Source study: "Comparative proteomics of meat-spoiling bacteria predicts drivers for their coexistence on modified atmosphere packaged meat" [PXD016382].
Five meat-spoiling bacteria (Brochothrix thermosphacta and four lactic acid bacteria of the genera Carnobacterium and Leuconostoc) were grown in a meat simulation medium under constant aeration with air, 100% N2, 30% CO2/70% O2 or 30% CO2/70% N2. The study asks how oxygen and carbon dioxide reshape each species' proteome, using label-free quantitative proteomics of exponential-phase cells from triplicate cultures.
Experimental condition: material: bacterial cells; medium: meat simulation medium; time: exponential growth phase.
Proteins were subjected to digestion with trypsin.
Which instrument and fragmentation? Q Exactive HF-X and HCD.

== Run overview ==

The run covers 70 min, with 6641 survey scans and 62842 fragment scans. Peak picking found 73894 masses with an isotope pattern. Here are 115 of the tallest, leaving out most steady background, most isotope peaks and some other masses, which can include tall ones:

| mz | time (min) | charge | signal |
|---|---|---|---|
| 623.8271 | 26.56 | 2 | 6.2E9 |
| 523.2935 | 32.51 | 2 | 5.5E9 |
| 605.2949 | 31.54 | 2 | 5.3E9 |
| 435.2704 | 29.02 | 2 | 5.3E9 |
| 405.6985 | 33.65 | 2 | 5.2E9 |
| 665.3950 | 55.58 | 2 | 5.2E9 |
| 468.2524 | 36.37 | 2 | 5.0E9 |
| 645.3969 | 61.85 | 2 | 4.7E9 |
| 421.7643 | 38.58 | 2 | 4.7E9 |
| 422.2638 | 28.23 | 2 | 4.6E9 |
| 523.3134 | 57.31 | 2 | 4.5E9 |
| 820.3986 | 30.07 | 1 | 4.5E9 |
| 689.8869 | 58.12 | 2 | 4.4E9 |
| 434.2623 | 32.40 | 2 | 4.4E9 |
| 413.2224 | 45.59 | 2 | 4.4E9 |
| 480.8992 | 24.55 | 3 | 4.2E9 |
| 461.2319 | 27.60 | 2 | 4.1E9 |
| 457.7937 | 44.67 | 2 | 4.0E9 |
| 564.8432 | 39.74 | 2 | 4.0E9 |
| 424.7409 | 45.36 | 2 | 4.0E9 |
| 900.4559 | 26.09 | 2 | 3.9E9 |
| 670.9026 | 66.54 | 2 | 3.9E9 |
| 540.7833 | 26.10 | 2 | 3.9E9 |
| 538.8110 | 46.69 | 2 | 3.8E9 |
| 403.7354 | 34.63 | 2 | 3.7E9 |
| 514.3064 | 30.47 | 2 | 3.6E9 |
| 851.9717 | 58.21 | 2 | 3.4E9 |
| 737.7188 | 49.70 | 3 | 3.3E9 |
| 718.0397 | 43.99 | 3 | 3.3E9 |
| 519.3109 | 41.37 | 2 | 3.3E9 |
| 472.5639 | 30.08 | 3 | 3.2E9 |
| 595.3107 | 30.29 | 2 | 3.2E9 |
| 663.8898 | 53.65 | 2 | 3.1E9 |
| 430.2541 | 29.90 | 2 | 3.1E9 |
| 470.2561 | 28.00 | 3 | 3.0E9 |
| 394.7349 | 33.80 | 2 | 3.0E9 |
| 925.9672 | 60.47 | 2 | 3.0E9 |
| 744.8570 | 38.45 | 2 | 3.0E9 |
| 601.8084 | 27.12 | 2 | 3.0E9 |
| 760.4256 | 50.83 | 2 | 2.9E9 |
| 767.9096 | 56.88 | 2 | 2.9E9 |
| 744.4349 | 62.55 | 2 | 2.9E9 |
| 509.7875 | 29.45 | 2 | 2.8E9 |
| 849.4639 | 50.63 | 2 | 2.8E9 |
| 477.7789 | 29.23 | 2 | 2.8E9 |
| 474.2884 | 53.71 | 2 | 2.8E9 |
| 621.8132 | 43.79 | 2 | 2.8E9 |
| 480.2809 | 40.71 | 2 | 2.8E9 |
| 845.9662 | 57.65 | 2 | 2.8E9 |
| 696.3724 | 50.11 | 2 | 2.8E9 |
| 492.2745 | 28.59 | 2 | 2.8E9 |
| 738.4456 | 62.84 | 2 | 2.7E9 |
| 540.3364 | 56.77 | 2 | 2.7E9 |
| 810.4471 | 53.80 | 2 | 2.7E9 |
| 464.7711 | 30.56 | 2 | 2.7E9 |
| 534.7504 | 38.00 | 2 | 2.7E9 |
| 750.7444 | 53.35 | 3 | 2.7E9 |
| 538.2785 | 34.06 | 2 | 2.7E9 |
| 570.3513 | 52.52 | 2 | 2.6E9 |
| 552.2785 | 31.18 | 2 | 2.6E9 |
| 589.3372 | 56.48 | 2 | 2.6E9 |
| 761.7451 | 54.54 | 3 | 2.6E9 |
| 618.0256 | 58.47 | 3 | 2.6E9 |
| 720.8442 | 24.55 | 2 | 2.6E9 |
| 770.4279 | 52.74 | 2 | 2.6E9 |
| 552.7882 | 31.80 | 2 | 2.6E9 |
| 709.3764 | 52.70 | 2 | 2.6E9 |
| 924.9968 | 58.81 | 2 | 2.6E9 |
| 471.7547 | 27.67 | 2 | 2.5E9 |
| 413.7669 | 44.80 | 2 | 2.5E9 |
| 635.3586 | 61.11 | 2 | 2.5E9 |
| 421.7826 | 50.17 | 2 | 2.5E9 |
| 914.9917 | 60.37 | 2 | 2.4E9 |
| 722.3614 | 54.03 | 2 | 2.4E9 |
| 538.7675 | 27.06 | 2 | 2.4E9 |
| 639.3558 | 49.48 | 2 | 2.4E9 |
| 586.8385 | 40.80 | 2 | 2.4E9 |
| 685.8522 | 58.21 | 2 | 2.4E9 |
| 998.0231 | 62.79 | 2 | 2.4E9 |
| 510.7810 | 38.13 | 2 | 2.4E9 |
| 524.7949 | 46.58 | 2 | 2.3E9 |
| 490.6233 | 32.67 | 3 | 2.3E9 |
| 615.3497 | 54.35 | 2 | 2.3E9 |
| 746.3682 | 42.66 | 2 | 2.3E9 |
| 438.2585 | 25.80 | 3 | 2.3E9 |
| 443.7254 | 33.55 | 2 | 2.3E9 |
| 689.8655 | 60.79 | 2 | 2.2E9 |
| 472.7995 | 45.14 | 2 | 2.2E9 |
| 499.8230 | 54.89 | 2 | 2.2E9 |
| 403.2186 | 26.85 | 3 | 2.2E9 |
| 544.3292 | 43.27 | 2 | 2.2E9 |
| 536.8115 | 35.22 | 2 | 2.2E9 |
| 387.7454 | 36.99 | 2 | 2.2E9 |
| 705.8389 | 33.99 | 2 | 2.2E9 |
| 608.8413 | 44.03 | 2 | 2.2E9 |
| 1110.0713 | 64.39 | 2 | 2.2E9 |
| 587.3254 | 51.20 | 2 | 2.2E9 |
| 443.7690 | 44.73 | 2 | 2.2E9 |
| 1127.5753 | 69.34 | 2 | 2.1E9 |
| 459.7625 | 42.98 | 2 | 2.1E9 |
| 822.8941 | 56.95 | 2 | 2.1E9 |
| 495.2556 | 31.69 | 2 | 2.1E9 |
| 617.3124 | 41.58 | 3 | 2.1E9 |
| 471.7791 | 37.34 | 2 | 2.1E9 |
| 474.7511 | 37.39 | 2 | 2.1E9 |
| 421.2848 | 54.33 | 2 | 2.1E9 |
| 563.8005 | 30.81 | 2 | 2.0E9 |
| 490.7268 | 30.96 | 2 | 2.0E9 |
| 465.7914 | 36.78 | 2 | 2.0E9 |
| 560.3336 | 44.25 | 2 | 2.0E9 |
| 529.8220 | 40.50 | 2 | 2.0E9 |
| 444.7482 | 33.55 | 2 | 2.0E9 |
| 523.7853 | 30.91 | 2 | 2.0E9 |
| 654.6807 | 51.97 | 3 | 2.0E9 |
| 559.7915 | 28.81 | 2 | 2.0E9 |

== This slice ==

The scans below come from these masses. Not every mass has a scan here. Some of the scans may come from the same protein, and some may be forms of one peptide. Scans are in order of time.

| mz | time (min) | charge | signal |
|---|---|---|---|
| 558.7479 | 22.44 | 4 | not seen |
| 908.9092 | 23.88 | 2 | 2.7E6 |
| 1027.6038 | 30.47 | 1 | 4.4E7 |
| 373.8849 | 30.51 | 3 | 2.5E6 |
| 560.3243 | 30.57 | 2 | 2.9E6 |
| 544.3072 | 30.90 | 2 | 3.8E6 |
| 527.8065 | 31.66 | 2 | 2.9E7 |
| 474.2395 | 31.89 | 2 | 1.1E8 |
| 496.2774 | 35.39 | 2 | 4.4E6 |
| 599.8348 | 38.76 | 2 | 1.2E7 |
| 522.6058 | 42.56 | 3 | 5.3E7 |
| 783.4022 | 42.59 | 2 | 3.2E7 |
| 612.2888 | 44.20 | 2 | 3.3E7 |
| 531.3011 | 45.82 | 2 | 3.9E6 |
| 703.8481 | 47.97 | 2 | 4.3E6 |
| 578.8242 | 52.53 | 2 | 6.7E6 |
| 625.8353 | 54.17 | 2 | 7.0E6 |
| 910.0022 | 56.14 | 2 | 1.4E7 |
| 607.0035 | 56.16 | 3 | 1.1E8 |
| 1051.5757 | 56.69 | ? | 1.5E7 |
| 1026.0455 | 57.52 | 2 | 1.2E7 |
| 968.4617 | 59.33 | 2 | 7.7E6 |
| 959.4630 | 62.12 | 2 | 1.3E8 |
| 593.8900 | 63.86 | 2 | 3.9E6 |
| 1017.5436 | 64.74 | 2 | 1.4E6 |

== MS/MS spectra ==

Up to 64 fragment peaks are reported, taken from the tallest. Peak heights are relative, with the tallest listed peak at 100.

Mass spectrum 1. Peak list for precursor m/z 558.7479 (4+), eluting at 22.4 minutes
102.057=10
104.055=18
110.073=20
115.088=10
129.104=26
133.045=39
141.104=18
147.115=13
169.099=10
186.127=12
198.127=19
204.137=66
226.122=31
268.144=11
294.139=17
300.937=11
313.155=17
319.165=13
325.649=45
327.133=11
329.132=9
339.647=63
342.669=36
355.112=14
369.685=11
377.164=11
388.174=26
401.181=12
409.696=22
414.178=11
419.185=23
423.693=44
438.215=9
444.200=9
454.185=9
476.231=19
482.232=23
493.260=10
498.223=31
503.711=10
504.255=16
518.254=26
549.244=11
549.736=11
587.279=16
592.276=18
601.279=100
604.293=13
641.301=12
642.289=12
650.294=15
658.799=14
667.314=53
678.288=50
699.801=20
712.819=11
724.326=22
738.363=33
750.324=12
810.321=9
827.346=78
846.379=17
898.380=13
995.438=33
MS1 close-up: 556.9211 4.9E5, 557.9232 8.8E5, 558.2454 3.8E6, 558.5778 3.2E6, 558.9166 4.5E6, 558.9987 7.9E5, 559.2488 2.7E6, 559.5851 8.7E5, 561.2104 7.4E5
Ion assignments: nothing assigned
Best match: not identified

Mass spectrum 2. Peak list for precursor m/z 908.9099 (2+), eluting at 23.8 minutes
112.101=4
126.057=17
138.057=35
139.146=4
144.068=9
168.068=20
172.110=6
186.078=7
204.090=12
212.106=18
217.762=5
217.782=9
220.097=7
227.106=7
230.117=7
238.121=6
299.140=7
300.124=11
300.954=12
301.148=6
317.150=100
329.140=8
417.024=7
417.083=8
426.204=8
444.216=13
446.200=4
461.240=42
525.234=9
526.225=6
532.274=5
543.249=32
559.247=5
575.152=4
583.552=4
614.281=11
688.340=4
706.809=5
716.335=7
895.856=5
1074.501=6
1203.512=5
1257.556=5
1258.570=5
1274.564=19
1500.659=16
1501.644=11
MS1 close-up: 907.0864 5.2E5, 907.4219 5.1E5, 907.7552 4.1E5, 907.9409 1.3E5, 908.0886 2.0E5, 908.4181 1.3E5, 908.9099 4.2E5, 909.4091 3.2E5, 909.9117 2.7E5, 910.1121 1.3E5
Ion assignments:
* 220.097 = y2+ +NS
* 317.150 = y3+ +P
* 446.200 = y4+ +E
* 543.249 = y5+ +P
* 614.281 = y6+ +A
* 1258.570 = y12+
* 559.247 = b5+
* 1203.512 = b11+
* 1274.564 = b12+ +A
* 1500.659 = b14+ +PE
* 299.140 = y3-H2O+
* 300.124 = y3-NH3+
* 525.234 = y5-H2O+
* 526.225 = y5-NH3+
* 1257.556 = b12-NH3+
* 212.106 = internal PN
* 227.106 = internal PE
* 230.117 = internal TQ
Best match: AETQESGKENEAPEPNS
ID confidence: probable
Runners-up: none in contention
Source protein: Septum formation initiator family protein (RAK27_04205, A0AAW9JRC5)

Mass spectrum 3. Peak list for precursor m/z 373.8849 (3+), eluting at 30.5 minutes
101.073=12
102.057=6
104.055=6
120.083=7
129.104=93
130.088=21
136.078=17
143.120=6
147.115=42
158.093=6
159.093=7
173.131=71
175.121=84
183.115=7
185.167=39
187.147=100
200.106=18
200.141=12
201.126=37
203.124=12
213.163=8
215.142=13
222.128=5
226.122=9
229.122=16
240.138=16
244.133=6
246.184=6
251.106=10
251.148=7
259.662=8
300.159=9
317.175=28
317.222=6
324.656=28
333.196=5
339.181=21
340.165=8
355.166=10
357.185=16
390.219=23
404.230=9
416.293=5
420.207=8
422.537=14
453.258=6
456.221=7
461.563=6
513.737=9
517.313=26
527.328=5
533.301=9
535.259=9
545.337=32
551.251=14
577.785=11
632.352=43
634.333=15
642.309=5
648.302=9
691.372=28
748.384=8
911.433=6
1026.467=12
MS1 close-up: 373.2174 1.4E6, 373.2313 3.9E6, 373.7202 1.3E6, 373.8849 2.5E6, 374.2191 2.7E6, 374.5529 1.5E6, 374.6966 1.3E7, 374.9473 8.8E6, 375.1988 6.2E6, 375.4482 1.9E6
Ion assignments:
* 147.115 = y1+ +K
* 691.372 = y6+
* 453.258 = y8++ +TL
* 215.142 = b2+ +TI
* 130.088 = y1-NH3+
* 187.147 = a2+
Best match: TITLDETAKK
ID confidence: probable
Runners-up: none in contention
Source protein: AraC family transcriptional regulator (RAK27_04125, A0AAW9JQI8)

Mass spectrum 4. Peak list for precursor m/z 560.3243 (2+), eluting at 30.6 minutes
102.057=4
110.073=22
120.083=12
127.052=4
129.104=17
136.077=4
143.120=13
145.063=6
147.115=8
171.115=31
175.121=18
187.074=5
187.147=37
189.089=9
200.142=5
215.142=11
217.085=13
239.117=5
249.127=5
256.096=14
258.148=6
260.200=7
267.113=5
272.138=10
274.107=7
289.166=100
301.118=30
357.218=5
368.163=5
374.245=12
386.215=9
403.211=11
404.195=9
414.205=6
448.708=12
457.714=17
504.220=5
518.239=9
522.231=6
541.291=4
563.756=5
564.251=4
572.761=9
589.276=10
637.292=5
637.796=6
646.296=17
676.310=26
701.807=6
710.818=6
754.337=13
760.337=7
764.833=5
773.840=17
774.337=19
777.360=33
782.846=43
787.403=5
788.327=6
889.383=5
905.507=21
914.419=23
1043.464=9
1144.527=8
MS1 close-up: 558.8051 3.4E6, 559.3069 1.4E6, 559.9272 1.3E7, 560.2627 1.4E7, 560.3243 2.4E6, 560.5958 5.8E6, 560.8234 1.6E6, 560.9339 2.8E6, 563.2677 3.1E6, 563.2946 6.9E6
Ion assignments:
* 147.115 = y1+ +K
* 905.507 = y8+
* 215.142 = b2+ +TI
* 187.147 = a2+
Best match: TITLDETAKK
ID confidence: possible
Runners-up: none in contention
Source protein: AraC family transcriptional regulator (RAK27_04125, A0AAW9JQI8), if the peptide is right

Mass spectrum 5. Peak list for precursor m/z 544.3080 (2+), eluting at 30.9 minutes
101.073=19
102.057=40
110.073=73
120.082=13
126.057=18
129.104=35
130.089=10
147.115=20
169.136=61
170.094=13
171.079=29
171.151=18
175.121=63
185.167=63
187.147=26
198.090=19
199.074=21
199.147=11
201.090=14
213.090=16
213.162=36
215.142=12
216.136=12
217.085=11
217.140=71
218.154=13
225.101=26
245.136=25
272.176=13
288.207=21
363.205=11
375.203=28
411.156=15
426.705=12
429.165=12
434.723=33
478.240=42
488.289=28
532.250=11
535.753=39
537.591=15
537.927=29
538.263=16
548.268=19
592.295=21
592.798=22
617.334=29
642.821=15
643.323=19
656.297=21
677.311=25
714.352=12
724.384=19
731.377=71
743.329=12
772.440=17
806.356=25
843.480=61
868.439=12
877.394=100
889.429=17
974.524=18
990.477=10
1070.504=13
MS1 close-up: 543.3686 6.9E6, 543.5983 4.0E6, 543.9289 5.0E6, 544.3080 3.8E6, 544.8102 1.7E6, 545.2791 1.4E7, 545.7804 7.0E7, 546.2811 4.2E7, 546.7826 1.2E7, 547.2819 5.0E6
Ion assignments:
* 147.115 = y1+ +K
* 218.154 = y2+ +A
* 772.440 = y7+
* 843.480 = y8+ +A
* 974.524 = y9+ +M
* 245.136 = b2+ +IM
* 129.104 = y1-H2O+
* 130.089 = y1-NH3+
* 217.140 = a2+
* 101.073 = imm Q
Best match: IMANQQALAK
ID confidence: probable
Runners-up: none in contention
Source protein: Septum formation initiator family protein (RAK27_04205, A0AAW9JRC5)

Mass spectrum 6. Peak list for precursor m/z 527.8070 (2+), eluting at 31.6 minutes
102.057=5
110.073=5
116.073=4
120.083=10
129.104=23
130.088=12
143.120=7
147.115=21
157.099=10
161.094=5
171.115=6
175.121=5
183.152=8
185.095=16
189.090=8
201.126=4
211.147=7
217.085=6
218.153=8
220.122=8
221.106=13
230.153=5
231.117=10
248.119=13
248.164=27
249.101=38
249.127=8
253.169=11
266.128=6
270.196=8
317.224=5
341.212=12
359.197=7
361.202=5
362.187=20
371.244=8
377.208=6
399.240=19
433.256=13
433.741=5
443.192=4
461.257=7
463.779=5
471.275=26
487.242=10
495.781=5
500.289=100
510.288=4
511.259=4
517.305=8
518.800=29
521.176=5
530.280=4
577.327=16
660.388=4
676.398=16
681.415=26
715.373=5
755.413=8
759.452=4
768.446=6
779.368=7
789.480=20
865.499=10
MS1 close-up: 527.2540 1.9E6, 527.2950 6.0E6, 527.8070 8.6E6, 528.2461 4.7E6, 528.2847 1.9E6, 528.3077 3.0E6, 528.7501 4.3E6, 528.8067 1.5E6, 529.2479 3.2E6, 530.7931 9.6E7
Ion assignments:
* 147.115 = y1+ +K
* 248.164 = y2+ +T
* 377.208 = y3+ +E
* 577.327 = y5+ +SI
* 676.398 = y6+ +V
* 789.480 = y7+ +L
* 463.779 = y8++ +H
* 266.128 = b2+ +QH
* 129.104 = y1-H2O+
* 130.088 = y1-NH3+
* 230.153 = y2-H2O+
* 359.197 = y3-H2O+
* 248.119 = b2-H2O+
* 249.101 = b2-NH3+
* 361.202 = b3-H2O+
* 362.187 = b3-NH3+
* 461.257 = b4-NH3+
* 660.388 = b6-H2O+
* 518.800 = p-H2O++
* 102.057 = imm E
* 110.073 = imm H
Best match: QHLVSIETK
ID confidence: confident
Runners-up: none in contention
Source protein: Phage protein (RAK27_09470, A0AAW9K646)

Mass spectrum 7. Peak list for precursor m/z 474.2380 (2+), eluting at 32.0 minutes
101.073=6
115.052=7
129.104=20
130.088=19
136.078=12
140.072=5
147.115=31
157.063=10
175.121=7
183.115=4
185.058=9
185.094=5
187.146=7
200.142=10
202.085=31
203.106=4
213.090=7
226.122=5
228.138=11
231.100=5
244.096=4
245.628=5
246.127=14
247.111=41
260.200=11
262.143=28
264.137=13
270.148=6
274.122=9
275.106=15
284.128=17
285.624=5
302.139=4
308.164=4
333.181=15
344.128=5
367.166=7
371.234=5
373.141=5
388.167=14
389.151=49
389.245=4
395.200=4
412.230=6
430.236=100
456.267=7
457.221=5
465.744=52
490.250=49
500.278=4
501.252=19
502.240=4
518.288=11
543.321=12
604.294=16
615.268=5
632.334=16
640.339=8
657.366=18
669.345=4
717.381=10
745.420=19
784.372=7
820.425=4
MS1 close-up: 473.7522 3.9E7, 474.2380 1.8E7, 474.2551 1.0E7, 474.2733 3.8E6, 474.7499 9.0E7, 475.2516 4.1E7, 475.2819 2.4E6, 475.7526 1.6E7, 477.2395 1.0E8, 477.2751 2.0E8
Ion assignments:
* 175.121 = y1+ +R
* 490.250 = y4+ +PSM
* 245.628 = y4++
* 604.294 = y5+ +N
* 717.381 = y6+ +L
* 231.100 = b2+ +ET
* 213.090 = b2-H2O+
* 203.106 = a2+
Best match: ETLNPSMR
ID confidence: probable
Runners-up: none in contention
Source protein: DEAD-box ATP-dependent RNA helicase CshB (cshB, A0AAW9K4T5)
Probable second peptide in the scan: QYNLPADK/2 at m/z 474.75, with y1+ 147.115, y2+ 262.143, y3+ 333.181, y4+ 430.236, y5+ 543.321, y6+ 657.366, y7+ 820.425

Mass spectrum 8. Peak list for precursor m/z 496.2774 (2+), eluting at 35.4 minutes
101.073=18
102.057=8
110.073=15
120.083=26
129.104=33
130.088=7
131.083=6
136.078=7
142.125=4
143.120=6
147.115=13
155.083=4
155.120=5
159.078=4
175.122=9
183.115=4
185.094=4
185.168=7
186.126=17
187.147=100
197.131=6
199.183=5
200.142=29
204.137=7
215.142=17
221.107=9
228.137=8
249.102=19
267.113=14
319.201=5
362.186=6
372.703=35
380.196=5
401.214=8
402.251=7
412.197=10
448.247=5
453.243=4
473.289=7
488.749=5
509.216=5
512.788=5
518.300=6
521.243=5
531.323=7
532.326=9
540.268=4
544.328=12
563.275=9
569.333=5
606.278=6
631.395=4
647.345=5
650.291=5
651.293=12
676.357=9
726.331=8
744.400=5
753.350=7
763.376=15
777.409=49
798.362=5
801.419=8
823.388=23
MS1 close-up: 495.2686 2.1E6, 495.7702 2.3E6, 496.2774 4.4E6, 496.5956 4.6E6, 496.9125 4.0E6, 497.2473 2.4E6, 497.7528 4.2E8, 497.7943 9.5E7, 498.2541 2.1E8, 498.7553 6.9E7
Compared with scan 3, the neutral mass is about 128.09 Da lighter. The peaks in common include scan 3's b2+ and y1+. Shifted by that mass: that scan's y6+ to 563.275 (y5+ here).
Ion assignments:
* 147.115 = y1+ +K
* 319.201 = y3+ +TA
* 448.247 = y4+ +E
* 563.275 = y5+ +D
* 676.357 = y6+ +L
* 777.409 = y7+ +T
* 215.142 = b2+ +TI
* 129.104 = y1-H2O+
* 130.088 = y1-NH3+
* 200.142 = y2-H2O+
* 197.131 = b2-H2O+
* 187.147 = a2+
* 102.057 = imm E
Best match: TITLDETAK
ID confidence: confident
Runners-up: none in contention
Source protein: AraC family transcriptional regulator (RAK27_04125, A0AAW9JQI8)
Probable second peptide in the scan: HEQNAAFM(ox)AAGIGR/3 at m/z 496.91, with y1+ 175.122, b2+ 267.113, y4+ 402.251, y5+ 473.289, b4+ 509.216, y6+ 544.328, b6+ 651.293, b7+ 798.362

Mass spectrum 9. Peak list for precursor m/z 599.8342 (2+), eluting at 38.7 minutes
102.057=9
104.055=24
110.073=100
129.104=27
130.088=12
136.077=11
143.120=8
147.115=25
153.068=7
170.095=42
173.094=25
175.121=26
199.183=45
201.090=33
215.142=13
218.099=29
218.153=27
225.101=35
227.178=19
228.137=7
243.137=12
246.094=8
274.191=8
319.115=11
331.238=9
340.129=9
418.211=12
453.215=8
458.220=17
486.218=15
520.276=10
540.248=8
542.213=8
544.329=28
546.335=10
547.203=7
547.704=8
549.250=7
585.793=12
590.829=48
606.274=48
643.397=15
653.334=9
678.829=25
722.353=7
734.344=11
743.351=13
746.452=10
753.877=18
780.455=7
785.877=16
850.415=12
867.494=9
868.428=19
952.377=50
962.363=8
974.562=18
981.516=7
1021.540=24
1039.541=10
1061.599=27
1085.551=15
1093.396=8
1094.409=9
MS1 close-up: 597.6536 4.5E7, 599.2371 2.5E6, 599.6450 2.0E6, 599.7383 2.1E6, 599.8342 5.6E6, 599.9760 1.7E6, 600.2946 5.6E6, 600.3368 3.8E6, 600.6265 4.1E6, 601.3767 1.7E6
Ion assignments:
* 147.115 = y1+ +K
* 218.153 = y2+ +A
* 331.238 = y3+ +I
* 546.335 = y5+ +SQ
* 746.452 = y7+ +SI
* 974.562 = y9+ +DL
* 1061.599 = y10+ +S
* 225.101 = b2+ +HS
* 340.129 = b3+ +D
* 453.215 = b4+ +L
* 540.248 = b5+ +S
* 653.334 = b6+ +I
* 868.428 = b8+ +SQ
* 981.516 = b9+ +I
* 129.104 = y1-H2O+
* 130.088 = y1-NH3+
* 722.353 = b7-H2O+
* 850.415 = b8-H2O+
* 590.829 = p-H2O++
* 110.073 = imm H
Best match: HSDLSISQIAK
ID confidence: confident
Runners-up: none in contention
Source protein: AraC family transcriptional regulator (RAK27_04125, A0AAW9JQI8)

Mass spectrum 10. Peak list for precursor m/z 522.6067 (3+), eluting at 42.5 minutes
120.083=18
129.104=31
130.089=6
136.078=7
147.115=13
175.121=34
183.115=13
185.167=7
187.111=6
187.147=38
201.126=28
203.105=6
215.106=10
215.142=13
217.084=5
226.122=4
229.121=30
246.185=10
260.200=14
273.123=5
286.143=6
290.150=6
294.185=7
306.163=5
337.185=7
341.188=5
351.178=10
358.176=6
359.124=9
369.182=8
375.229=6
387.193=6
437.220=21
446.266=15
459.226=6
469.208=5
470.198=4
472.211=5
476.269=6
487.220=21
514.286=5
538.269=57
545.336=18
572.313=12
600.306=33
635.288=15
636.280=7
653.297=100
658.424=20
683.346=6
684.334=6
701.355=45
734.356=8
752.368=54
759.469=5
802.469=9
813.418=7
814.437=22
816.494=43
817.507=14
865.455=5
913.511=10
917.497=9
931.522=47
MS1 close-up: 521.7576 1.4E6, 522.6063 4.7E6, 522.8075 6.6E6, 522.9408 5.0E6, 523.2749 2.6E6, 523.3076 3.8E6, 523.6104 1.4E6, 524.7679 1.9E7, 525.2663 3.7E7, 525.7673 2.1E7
Ion assignments:
* 175.121 = y1+ +R
* 290.150 = y2+ +D
* 437.220 = y3+ +F
* 538.269 = y4+ +T
* 653.297 = y5+ +D
* 752.368 = y6+ +V
* 865.455 = y7+ +I
* 215.142 = b2+ +TI
* 572.313 = b5+ +KND
* 701.355 = b6+ +E
* 351.178 = b6++
* 814.437 = b7+ +I
* 913.511 = b8+ +V
* 273.123 = y2-NH3+
* 635.288 = y5-H2O+
* 734.356 = y6-H2O+
* 683.346 = b6-H2O+
* 684.334 = b6-NH3+
* 187.147 = a2+
* 187.111 = internal VD-CO
* 215.106 = internal VD
* 217.084 = internal DT
* 358.176 = internal KND
* 359.124 = internal NDE
* 472.211 = internal NDEI
* 487.220 = internal KNDE
* 120.083 = imm F
Best match: TIKNDEIVDTFDR
ID confidence: confident
Runners-up: none in contention
Source protein: DEAD-box ATP-dependent RNA helicase CshB (cshB, A0AAW9K4T5)
Probable second peptide in the scan: IDGTLVAEVK/2 at m/z 522.81, with y1+ 147.115, b2+ 229.121, y2+ 246.185, b3+ 286.143, y3+ 375.229, b4+ 387.193, y4+ 446.266, y5+ 545.336, y6+ 658.424, y7+ 759.469, y8+ 816.494, y9+ 931.522

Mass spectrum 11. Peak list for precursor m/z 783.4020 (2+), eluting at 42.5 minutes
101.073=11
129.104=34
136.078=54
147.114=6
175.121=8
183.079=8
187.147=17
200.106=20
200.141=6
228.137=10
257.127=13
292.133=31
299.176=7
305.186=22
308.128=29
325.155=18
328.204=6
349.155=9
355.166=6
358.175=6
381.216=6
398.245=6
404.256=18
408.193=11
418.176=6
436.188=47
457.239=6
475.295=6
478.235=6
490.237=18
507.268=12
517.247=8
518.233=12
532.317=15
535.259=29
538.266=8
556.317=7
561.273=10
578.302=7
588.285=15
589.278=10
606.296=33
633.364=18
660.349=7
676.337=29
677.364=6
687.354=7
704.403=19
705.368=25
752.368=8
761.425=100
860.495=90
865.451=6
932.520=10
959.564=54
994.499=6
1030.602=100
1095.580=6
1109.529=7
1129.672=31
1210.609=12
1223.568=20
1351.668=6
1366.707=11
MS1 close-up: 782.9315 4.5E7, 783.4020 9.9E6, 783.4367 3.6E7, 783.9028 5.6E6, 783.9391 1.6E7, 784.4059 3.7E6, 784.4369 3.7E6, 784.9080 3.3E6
Same neutral mass as scan 10, in a different charge state and at about the same time. Shared peaks include that scan's y1+, y4+, y6+ and y7+.
Ion assignments:
* 175.121 = y1+ +R
* 538.266 = y4+ +TFD
* 752.368 = y6+ +VD
* 865.451 = y7+ +I
* 994.499 = y8+ +E
* 1109.529 = y9+ +D
* 1223.568 = y10+ +N
* 1351.668 = y11+ +K
* 676.337 = y11++
* 187.147 = a2+
Best match: TIKNDEIVDTFDR
ID confidence: probable
Runners-up: none in contention
Source protein: DEAD-box ATP-dependent RNA helicase CshB (cshB, A0AAW9K4T5)
Probable second peptide in the scan: SGYQVAVVGATGAVGTK/2 at m/z 782.93, with y1+ 147.114, y3+ 305.186, b3+ 308.128, y4+ 404.256, b4+ 436.188, y5+ 475.295, y6+ 532.317, b5+ 535.259, b6+ 606.296, y7+ 633.364, y8+ 704.403, b7+ 705.368, y9+ 761.425, y10+ 860.495, y11+ 959.564, y12+ 1030.602, y13+ 1129.672

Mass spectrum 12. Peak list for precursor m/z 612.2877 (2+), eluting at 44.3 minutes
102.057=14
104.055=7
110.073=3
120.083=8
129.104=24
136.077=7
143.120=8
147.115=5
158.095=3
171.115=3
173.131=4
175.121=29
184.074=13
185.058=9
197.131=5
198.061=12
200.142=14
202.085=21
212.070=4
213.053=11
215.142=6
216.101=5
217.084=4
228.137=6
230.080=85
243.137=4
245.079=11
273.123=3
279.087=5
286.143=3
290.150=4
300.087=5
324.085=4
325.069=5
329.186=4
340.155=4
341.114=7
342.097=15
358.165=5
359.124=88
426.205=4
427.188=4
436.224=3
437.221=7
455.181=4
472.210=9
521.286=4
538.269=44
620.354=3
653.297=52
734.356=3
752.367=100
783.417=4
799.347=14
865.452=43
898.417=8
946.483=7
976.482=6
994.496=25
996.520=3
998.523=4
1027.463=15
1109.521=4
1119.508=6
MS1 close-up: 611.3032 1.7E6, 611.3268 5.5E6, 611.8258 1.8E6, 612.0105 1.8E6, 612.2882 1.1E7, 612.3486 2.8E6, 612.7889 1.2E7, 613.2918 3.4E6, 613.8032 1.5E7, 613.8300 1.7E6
Compared with scan 11, this peptide measures about 342.23 Da lighter. Shared peaks include that scan's y1+, y4+, y6+, y7+, y8+ and y9+.
Ion assignments:
* 175.121 = y1+ +R
* 290.150 = y2+ +D
* 437.221 = y3+ +F
* 538.269 = y4+ +T
* 653.297 = y5+ +D
* 752.367 = y6+ +V
* 865.452 = y7+ +I
* 994.496 = y8+ +E
* 1109.521 = y9+ +D
* 230.080 = b2+ +ND
* 359.124 = b3+ +E
* 472.210 = b4+ +I
* 158.095 = y1-NH3+
* 273.123 = y2-NH3+
* 734.356 = y6-H2O+
* 976.482 = y8-H2O+
* 212.070 = b2-H2O+
* 213.053 = b2-NH3+
* 341.114 = b3-H2O+
* 342.097 = b3-NH3+
* 455.181 = b4-NH3+
* 202.085 = a2+
* 215.142 = internal EI-CO
* 217.084 = internal DT
* 243.137 = internal EI
* 245.079 = internal DE
* 340.155 = internal DEI-H2O
* 358.165 = internal DEI
* 102.057 = imm E
* 120.083 = imm F
Best match: NDEIVDTFDR
ID confidence: confident
Runners-up: none in contention
Source protein: DEAD-box ATP-dependent RNA helicase CshB (cshB, A0AAW9K4T5)
Probable second peptide in the scan: M(ox)MYYVGVMSK/2 at m/z 612.78, with y1+ 147.115, b2+ 279.087, y5+ 521.286, y6+ 620.354, y7+ 783.417, y8+ 946.483

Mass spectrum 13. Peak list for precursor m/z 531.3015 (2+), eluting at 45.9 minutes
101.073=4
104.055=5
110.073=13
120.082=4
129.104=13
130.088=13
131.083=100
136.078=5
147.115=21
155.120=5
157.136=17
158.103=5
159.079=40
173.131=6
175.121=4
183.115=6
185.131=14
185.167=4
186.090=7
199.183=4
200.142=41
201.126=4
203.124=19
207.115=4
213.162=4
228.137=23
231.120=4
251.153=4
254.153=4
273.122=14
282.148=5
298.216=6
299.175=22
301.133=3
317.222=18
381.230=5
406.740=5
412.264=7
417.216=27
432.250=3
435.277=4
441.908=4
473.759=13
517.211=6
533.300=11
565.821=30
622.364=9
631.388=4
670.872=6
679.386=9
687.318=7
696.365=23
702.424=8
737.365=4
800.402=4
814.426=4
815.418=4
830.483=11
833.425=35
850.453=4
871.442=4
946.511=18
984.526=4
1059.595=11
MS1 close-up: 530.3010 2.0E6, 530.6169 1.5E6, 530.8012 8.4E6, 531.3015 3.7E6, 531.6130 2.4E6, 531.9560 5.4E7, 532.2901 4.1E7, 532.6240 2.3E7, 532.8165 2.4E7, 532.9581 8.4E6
Ion assignments:
* 175.121 = y1+ +R
* 631.388 = y5+
* 702.424 = y6+ +A
* 830.483 = y7+ +Q
* 231.120 = b2+ +MV
* 406.740 = y7-H2O++
* 203.124 = a2+
* 101.073 = imm Q
* 104.055 = imm M
Best match: MVQATELLR at M+1
ID confidence: possible
Runners-up: none in contention
Source protein: AraC family transcriptional regulator (RAK27_04125, A0AAW9JQI8), if the peptide is right

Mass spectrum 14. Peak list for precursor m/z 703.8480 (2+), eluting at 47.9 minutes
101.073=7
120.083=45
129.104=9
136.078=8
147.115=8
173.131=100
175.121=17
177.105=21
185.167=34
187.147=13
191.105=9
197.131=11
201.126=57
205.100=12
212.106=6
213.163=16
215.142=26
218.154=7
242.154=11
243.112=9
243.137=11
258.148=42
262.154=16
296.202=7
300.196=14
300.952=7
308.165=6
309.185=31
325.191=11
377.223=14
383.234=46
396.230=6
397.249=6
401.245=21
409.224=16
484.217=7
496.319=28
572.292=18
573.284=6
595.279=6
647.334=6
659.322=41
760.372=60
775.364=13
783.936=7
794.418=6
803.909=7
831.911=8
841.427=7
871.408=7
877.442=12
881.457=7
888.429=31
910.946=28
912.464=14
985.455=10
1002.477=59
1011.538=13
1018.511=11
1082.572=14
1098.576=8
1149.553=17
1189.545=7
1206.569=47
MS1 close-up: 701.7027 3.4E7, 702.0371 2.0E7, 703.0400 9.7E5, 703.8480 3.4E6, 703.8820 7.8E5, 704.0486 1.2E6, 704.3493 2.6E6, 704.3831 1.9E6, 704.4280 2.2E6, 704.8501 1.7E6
Ion assignments:
* 175.121 = y1+ +R
* 262.154 = y2+ +S
* 409.224 = y3+ +F
* 572.292 = y4+ +Y
* 659.322 = y5+ +S
* 760.372 = y6+ +T
* 888.429 = y7+ +Q
* 1002.477 = y8+ +N
* 1149.553 = y9+ +F
* 1206.569 = y10+ +G
* 201.126 = b2+ +SL
* 258.148 = b3+ +G
* 871.408 = y7-NH3+
* 985.455 = y8-NH3+
* 1189.545 = y10-NH3+
* 595.279 = y10-NH3++
* 173.131 = a2+
* 177.105 = internal GF-CO
* 205.100 = internal GF
* 243.112 = internal NQ
* 101.073 = imm Q
* 120.083 = imm F
* 136.078 = imm Y
Best match: SLGFNQTSYFSR
ID confidence: confident
Runners-up: none in contention
Source protein: AraC family transcriptional regulator (RAK27_04125, A0AAW9JQI8)

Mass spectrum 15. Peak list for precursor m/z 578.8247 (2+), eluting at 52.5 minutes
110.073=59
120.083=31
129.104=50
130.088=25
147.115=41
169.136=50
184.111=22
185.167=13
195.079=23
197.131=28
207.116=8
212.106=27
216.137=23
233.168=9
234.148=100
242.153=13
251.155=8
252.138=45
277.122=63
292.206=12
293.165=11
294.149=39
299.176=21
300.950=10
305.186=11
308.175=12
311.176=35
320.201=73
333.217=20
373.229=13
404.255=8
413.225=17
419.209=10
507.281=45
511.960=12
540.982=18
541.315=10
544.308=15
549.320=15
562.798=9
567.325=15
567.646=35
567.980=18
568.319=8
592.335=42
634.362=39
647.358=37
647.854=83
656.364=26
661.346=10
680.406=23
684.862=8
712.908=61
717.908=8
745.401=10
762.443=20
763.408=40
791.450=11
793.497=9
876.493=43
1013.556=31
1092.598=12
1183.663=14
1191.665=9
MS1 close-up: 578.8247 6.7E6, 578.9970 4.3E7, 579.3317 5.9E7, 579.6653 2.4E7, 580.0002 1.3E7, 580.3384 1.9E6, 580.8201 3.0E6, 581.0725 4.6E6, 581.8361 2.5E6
Ion assignments:
* 147.115 = y1+ +K
* 234.148 = y2+ +S
* 305.186 = y3+ +A
* 404.255 = y4+ +V
* 567.325 = y5+ +Y
* 680.406 = y6+ +I
* 793.497 = y7+ +I
* 129.104 = y1-H2O+
* 130.088 = y1-NH3+
* 216.137 = y2-H2O+
* 120.083 = imm F
Best match: ESFIIYVASK
ID confidence: confident
Runners-up: none in contention
Source protein: Phage protein (RAK27_09470, A0AAW9K646)

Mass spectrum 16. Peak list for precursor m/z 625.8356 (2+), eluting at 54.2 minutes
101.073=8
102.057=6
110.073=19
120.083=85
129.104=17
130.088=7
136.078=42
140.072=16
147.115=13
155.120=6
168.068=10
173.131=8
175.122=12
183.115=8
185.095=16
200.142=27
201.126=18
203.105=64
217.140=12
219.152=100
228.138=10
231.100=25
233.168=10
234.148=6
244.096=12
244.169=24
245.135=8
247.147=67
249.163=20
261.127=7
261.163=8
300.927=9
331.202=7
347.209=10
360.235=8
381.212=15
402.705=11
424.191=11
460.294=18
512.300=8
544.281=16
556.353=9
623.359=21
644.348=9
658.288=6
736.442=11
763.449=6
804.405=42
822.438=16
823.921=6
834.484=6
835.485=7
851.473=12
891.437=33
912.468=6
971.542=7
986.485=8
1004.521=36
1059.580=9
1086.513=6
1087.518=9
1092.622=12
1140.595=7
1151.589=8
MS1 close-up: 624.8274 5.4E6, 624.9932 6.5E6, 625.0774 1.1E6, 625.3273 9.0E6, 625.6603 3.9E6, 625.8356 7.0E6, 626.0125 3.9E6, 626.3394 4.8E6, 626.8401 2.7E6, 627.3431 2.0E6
Ion assignments:
* 147.115 = y1+ +K
* 234.148 = y2+ +S
* 381.212 = y3+ +F
* 544.281 = y4+ +Y
* 804.405 = y6+ +PY
* 402.705 = y6++
* 891.437 = y7+ +S
* 1004.521 = y8+ +L
* 1151.589 = y9+ +F
* 247.147 = b2+ +VF
* 360.235 = b3+ +L
* 129.104 = y1-H2O+
* 130.088 = y1-NH3+
* 219.152 = a2+
* 173.131 = internal LS-CO
* 183.115 = internal LS-H2O
* 185.095 = internal SP
* 201.126 = internal LS
* 233.168 = internal FL-CO
* 261.127 = internal PY
* 261.163 = internal FL
* 424.191 = internal PYY
* 120.083 = imm F
* 136.078 = imm Y
Best match: VFLSPYYFSK
ID confidence: confident
Runners-up: none in contention
Source protein: AraC family transcriptional regulator (RAK27_04125, A0AAW9JQI8)
Probable second peptide in the scan: TEGDAIDLSHALAFTSPK/3 at m/z 624.99, with b2+ 231.100, y2+ 244.169, y3+ 331.202, y7+ 763.449, y8+ 834.484, y9+ 971.542

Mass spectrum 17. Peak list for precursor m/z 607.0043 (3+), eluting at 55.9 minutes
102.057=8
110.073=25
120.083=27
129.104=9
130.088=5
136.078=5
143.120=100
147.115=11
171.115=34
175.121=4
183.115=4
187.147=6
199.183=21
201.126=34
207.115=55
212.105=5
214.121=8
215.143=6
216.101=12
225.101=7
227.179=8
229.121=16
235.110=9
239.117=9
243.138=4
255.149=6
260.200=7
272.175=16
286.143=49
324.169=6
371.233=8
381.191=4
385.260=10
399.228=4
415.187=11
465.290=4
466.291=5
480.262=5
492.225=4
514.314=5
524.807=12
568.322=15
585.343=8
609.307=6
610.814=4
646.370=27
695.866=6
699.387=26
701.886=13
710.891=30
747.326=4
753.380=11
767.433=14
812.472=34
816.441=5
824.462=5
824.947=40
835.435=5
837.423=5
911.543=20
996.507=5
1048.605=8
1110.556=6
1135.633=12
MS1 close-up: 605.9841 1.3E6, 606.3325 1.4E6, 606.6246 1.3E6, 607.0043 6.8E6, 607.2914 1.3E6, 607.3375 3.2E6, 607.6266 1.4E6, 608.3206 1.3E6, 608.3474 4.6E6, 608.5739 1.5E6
Ion assignments:
* 175.121 = y1+ +R
* 272.175 = y2+ +P
* 385.260 = y3+ +I
* 585.343 = y5+ +AE
* 699.387 = y6+ +N
* 812.472 = y7+ +I
* 911.543 = y8+ +V
* 1048.605 = y9+ +H
* 524.807 = y9++
* 1135.633 = y10+ +S
* 568.322 = y10++
* 646.370 = y12++ +GV
* 710.891 = y13++ +E
* 767.433 = y14++ +I
* 824.947 = y15++ +D
* 171.115 = b2+ +GI
* 286.143 = b3+ +D
* 399.228 = b4+ +I
* 255.149 = y2-NH3+
* 701.886 = y13-H2O++
* 816.441 = y15-NH3++
* 143.120 = a2+
* 371.233 = a4+
* 201.126 = internal ID-CO
* 215.143 = internal IE-CO
* 225.101 = internal SH
* 229.121 = internal ID
* 243.138 = internal IE
* 324.169 = internal VSH
* 381.191 = internal GVSH
* 415.187 = internal DIEG
* 102.057 = imm E
* 110.073 = imm H
Best match: GIDIEGVSHVINAEIPR
ID confidence: confident
Runners-up: none in contention
Source protein: DEAD-box ATP-dependent RNA helicase CshB (cshB, A0AAW9K4T5)

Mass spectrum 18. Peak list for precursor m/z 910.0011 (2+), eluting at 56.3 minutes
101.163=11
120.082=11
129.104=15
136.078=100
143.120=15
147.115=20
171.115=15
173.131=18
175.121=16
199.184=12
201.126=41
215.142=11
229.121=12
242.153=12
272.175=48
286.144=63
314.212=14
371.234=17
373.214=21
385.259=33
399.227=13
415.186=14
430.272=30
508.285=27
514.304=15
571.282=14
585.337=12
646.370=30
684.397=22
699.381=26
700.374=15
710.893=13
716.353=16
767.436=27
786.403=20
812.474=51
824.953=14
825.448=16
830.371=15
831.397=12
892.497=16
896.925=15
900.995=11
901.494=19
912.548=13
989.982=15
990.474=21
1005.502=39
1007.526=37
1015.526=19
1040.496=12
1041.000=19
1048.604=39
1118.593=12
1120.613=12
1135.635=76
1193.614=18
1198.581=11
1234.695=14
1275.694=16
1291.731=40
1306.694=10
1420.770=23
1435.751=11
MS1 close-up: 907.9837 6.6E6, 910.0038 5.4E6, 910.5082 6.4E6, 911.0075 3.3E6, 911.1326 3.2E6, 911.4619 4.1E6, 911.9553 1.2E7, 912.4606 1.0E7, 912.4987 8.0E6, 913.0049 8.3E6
The same neutral mass as scan 17, at another charge and at about the same time. Recurring here: that scan's y6+, y7+, y9+, y10+, y12++, y13++, y14++ and y15++.
Ion assignments:
* 175.121 = y1+ +R
* 272.175 = y2+ +P
* 385.259 = y3+ +I
* 514.304 = y4+ +E
* 585.337 = y5+ +A
* 699.381 = y6+ +N
* 812.474 = y7+ +I
* 1048.604 = y9+ +HV
* 1135.635 = y10+ +S
* 1234.695 = y11+ +V
* 1291.731 = y12+ +G
* 646.370 = y12++
* 1420.770 = y13+ +E
* 710.893 = y13++
* 767.436 = y14++ +I
* 824.953 = y15++ +D
* 171.115 = b2+ +GI
* 286.144 = b3+ +D
* 399.227 = b4+ +I
* 1007.526 = b10+
* 1120.613 = b11+ +I
* 143.120 = a2+
* 371.234 = a4+
* 900.995 = p-H2O++
* 901.494 = p-NH3++
* 201.126 = internal ID-CO
* 229.121 = internal ID
* 415.186 = internal DIEG
* 825.448 = y15++ isotope
Best match: GIDIEGVSHVINAEIPR
ID confidence: confident
Runners-up: none in contention
Source protein: DEAD-box ATP-dependent RNA helicase CshB (cshB, A0AAW9K4T5)

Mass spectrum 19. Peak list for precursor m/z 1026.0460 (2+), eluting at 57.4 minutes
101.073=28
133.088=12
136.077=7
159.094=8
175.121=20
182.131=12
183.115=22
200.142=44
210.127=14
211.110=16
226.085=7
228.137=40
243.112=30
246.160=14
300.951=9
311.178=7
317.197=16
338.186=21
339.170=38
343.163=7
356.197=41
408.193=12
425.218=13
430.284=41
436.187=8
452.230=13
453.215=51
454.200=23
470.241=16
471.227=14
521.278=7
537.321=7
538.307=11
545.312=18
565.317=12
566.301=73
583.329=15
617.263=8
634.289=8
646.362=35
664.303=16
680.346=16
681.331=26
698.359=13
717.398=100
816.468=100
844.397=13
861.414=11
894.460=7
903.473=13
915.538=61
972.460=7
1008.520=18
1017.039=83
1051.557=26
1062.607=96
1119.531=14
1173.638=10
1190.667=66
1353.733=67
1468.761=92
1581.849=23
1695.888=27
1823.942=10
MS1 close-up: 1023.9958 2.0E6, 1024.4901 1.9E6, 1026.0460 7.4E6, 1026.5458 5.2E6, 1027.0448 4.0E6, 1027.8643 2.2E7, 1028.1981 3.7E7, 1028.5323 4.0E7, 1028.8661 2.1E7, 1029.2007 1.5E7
Ion assignments:
* 175.121 = y1+ +R
* 246.160 = y2+ +A
* 317.197 = y3+ +A
* 430.284 = y4+ +L
* 545.312 = y5+ +D
* 646.362 = y6+ +T
* 717.398 = y7+ +A
* 816.468 = y8+ +V
* 915.538 = y9+ +V
* 1062.607 = y10+ +F
* 1190.667 = y11+ +Q
* 1353.733 = y12+ +Y
* 1468.761 = y13+ +D
* 1581.849 = y14+ +L
* 1695.888 = y15+ +N
* 1823.942 = y16+ +Q
* 228.137 = b2+ +QV
* 356.197 = b3+ +Q
* 470.241 = b4+ +N
* 583.329 = b5+ +L
* 698.359 = b6+ +D
* 861.414 = b7+ +Y
* 1173.638 = y11-NH3+
* 903.473 = y16-H2O++
* 210.127 = b2-H2O+
* 211.110 = b2-NH3+
* 338.186 = b3-H2O+
* 339.170 = b3-NH3+
* 452.230 = b4-H2O+
* 453.215 = b4-NH3+
* 565.317 = b5-H2O+
* 566.301 = b5-NH3+
* 680.346 = b6-H2O+
* 681.331 = b6-NH3+
* 844.397 = b7-NH3+
* 972.460 = b8-NH3+
* 1119.531 = b9-NH3+
* 101.073 = a1+
* 200.142 = a2+
* 1017.039 = p-H2O++
* 243.112 = internal QN
* 343.163 = internal NLD
* 471.227 = internal QNLD
* 136.077 = imm Y
Best match: QVQNLDYQFVVATDLAAR
ID confidence: confident
Runners-up: none in contention
Source protein: DEAD-box ATP-dependent RNA helicase CshB (cshB, A0AAW9K4T5)

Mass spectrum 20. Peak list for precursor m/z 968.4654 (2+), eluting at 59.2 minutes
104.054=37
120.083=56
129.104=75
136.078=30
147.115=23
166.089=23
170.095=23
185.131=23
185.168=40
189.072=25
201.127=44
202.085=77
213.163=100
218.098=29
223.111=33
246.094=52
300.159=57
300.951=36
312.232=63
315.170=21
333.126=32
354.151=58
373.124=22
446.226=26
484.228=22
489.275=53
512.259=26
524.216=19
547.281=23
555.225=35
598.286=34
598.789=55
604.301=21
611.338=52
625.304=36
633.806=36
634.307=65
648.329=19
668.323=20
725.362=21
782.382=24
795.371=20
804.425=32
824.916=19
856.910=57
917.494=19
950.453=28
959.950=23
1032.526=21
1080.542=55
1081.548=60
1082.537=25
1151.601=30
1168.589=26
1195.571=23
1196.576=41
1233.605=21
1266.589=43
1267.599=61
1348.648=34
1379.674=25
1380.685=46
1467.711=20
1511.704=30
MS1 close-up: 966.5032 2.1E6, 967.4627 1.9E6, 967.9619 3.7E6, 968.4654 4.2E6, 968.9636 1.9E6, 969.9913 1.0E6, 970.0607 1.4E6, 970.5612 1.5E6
Ion assignments:
* 166.089 = y1+ +F
* 223.111 = y2+ +G
* 354.151 = y3+ +M
* 555.225 = y5+ +SN
* 668.323 = y6+ +L
* 446.226 = b4+
* 547.281 = b5+ +T
* 648.329 = b6+ +T
* 795.371 = b7+ +M(ox)
* 484.228 = b9++ +TA
* 1080.542 = b10+ +I
* 1195.571 = b11+ +D
* 598.286 = b11++
* 1266.589 = b12+ +A
* 633.806 = b12++
* 1379.674 = b13+ +L
* 950.453 = y9-NH3+
* 300.159 = b3-NH3+
* 625.304 = b12-NH3++
* 725.362 = b14-NH3++
* 782.382 = b15-NH3++
* 315.170 = internal LSN
* 333.126 = internal SNM
* 104.054 = imm M
* 120.083 = imm F
* 598.789 = b11++ isotope
* 634.307 = b12++ isotope
* 1081.548 = b10+ isotope
* 1196.576 = b11+ isotope
* 1267.599 = b12+ isotope
* 1380.685 = b13+ isotope
Best match: KTSETTM(ox)TAIDALSNMGF at M+2
ID confidence: confident
Runners-up: none in contention
Source protein: Phage protein (RAK27_09470, A0AAW9K646)

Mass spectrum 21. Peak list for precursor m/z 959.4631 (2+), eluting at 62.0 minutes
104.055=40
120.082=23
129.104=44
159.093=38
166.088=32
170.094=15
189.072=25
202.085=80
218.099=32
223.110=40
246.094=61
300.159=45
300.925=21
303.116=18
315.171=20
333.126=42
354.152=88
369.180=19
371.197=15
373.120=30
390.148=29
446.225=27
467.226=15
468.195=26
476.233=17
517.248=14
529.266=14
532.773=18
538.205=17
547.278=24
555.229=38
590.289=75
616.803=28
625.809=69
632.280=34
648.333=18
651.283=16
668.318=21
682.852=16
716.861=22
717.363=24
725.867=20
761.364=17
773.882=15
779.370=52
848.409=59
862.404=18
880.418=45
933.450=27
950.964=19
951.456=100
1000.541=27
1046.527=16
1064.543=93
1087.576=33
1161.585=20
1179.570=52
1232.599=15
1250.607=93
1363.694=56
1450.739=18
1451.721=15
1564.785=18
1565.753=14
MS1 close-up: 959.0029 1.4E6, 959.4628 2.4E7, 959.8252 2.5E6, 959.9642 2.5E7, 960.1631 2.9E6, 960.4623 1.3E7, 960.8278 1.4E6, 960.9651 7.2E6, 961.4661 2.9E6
Ion assignments:
* 166.088 = y1+ +F
* 223.110 = y2+ +G
* 354.152 = y3+ +M
* 468.195 = y4+ +N
* 555.229 = y5+ +S
* 668.318 = y6+ +L
* 446.225 = b4+
* 547.278 = b5+ +T
* 648.333 = b6+ +T
* 779.370 = b7+ +M
* 880.418 = b8+ +T
* 951.456 = b9+ +A
* 476.233 = b9++
* 1064.543 = b10+ +I
* 532.773 = b10++
* 1179.570 = b11+ +D
* 590.289 = b11++
* 1250.607 = b12+ +A
* 625.809 = b12++
* 1363.694 = b13+ +L
* 1450.739 = b14+ +S
* 725.867 = b14++
* 848.409 = b16++ +NM
* 538.205 = y5-NH3+
* 651.283 = y6-NH3+
* 300.159 = b3-NH3+
* 529.266 = b5-H2O+
* 761.364 = b7-H2O+
* 862.404 = b8-H2O+
* 933.450 = b9-H2O+
* 467.226 = b9-H2O++
* 1046.527 = b10-H2O+
* 1232.599 = b12-H2O+
* 616.803 = b12-H2O++
* 716.861 = b14-H2O++
* 773.882 = b15-H2O++
* 189.072 = internal MG
* 202.085 = internal SN
* 218.099 = internal NM-CO
* 246.094 = internal NM
* 303.116 = internal NMG
* 315.171 = internal LSN
* 333.126 = internal SNM
* 371.197 = internal AIDA
* 390.148 = internal SNMG
* 104.055 = imm M
* 120.082 = imm F
* 717.363 = b14-H2O++ isotope
Best match: KTSETTMTAIDALSNMGF
ID confidence: confident
Runners-up: none in contention
Source protein: Phage protein (RAK27_09470, A0AAW9K646)

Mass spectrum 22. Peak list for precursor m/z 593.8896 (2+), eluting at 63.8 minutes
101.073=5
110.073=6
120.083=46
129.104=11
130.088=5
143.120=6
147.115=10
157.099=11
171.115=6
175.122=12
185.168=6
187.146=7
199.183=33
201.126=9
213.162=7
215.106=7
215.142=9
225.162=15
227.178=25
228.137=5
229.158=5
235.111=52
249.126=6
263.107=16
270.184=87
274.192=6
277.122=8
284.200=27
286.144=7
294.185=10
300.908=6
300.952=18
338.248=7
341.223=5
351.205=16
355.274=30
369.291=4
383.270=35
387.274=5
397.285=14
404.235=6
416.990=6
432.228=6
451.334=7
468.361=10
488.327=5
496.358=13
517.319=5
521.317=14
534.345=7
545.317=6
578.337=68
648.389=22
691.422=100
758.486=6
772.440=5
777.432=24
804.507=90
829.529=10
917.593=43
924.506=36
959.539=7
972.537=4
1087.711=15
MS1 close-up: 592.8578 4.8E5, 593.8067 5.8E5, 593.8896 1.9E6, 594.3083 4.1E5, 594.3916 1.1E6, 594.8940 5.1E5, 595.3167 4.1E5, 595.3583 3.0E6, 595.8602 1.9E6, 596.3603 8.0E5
Ion assignments:
* 147.115 = y1+ +K
* 294.185 = y2+ +F
* 351.205 = y3+ +G
* 521.317 = y5+ +GL
* 578.337 = y6+ +G
* 691.422 = y7+ +I
* 804.507 = y8+ +I
* 917.593 = y9+ +L
* 1087.711 = y11+ +GL
* 157.099 = b2+ +VG
* 270.184 = b3+ +L
* 383.270 = b4+ +L
* 496.358 = b5+ +I
* 130.088 = y1-NH3+
* 129.104 = a2+
* 355.274 = a4+
* 468.361 = a5+
* 143.120 = internal GL-CO
* 171.115 = internal GL
* 199.183 = internal LL-CO
* 227.178 = internal LL
* 228.137 = internal IGG
* 284.200 = internal GLL
* 341.223 = internal IIGG
* 397.285 = internal GLLI
* 120.083 = imm F
Best match: VGLLIIGGLGFK
ID confidence: confident
Runners-up: none in contention
Source protein: Septum formation initiator family protein (RAK27_04205, A0AAW9JRC5)

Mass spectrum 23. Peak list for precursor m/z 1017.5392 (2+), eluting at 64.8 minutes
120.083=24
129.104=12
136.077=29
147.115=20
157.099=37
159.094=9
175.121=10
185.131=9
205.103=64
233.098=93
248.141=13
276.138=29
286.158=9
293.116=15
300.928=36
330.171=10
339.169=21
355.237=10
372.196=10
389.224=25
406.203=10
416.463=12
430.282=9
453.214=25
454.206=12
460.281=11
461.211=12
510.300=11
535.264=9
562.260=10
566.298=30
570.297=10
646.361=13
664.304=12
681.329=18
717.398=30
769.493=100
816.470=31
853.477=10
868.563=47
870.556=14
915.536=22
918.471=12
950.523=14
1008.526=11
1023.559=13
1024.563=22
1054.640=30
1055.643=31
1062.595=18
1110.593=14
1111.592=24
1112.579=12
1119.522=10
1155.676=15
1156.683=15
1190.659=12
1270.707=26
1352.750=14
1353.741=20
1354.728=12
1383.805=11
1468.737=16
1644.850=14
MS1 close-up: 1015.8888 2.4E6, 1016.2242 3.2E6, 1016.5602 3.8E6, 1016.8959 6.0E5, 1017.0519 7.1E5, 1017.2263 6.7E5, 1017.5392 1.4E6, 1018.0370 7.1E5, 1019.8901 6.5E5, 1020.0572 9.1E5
Compared with scan 19, the neutral mass is about 17.01 Da lighter. Recurring here: that scan's y4+, y6+, y7+, y8+, y9+, y10+, y11+ and y12+.
Ion assignments:
* 175.121 = y1+ +R
* 430.282 = y4+ +LAA
* 646.361 = y6+ +TD
* 717.398 = y7+ +A
* 816.470 = y8+ +V
* 915.536 = y9+ +V
* 1062.595 = y10+ +F
* 1190.659 = y11+ +Q
* 1353.741 = y12+ +Y
* 339.169 = b3+ +(pyro)-QVQ
* 453.214 = b4+ +N
* 566.298 = b5+ +L
* 681.329 = b6+ +D
* 1119.522 = b9+ +YQF
* 664.304 = b6-NH3+
* 1008.526 = p-H2O++
* 330.171 = internal TDL
* 120.083 = imm F
* 136.077 = imm Y
Best match: (pyro)-QVQNLDYQFVVATDLAAR
ID confidence: probable
Runners-up: none in contention
Source protein: DEAD-box ATP-dependent RNA helicase CshB (cshB, A0AAW9K4T5)

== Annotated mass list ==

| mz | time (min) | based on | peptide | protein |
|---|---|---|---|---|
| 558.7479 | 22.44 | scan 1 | unlabelled | - |
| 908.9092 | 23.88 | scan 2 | AETQESGKENEAPEPNS | Septum formation initiator family protein (A0AAW9JRC5) |
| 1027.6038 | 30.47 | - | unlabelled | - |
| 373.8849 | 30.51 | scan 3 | TITLDETAKK | AraC family transcriptional regulator (A0AAW9JQI8) |
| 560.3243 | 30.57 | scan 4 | TITLDETAKK (uncertain) | AraC family transcriptional regulator (A0AAW9JQI8), if the peptide is right |
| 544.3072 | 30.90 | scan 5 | IMANQQALAK | Septum formation initiator family protein (A0AAW9JRC5) |
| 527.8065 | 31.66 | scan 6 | QHLVSIETK | Phage protein (A0AAW9K646) |
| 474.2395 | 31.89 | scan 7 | ETLNPSMR | cshB |
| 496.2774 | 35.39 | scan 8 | TITLDETAK | AraC family transcriptional regulator (A0AAW9JQI8) |
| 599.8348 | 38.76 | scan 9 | HSDLSISQIAK | AraC family transcriptional regulator (A0AAW9JQI8) |
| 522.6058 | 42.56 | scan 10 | TIKNDEIVDTFDR | cshB |
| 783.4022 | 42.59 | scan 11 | TIKNDEIVDTFDR | cshB |
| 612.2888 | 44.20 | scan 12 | NDEIVDTFDR | cshB |
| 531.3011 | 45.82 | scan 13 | MVQATELLR at M+1 (uncertain) | AraC family transcriptional regulator (A0AAW9JQI8), if the peptide is right |
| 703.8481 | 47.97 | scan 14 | SLGFNQTSYFSR | AraC family transcriptional regulator (A0AAW9JQI8) |
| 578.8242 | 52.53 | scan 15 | ESFIIYVASK | Phage protein (A0AAW9K646) |
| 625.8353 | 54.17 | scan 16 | VFLSPYYFSK | AraC family transcriptional regulator (A0AAW9JQI8) |
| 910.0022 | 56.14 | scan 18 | GIDIEGVSHVINAEIPR | cshB |
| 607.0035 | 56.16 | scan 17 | GIDIEGVSHVINAEIPR | cshB |
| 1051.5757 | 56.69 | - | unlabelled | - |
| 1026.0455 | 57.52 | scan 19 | QVQNLDYQFVVATDLAAR | cshB |
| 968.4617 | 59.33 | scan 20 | KTSETTM(ox)TAIDALSNMGF at M+2 | Phage protein (A0AAW9K646) |
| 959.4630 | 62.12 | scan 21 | KTSETTMTAIDALSNMGF | Phage protein (A0AAW9K646) |
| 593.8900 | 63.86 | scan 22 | VGLLIIGGLGFK | Septum formation initiator family protein (A0AAW9JRC5) |
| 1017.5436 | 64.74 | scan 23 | (pyro)-QVQNLDYQFVVATDLAAR | cshB |

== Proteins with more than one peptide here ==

- Scans 2, 5 and 22: 3 peptides of Septum formation initiator family protein (RAK27_04205, A0AAW9JRC5). These scans cover residues 45-66 and 143-159 of its 159 residues.
- Scans 3, 8, 9, 14 and 16: 5 peptides of AraC family transcriptional regulator (RAK27_04125, A0AAW9JQI8). These scans cover residues 87-106 and 134-156 of its 175 residues. Scans 4 and 13 may belong here too.
- Scans 6, 15, 20 and 21: 3 peptides of Phage protein (RAK27_09470, A0AAW9K646). These scans cover residues 38-47, 56-64 and 72-89 of its 89 residues.
- Scans 7, 10, 11, 12, 17, 18, 19 and 23: 5 peptides of DEAD-box ATP-dependent RNA helicase CshB (cshB, A0AAW9K4T5). These scans cover residues 289-323, 370-382 and 394-401 of its 449 residues.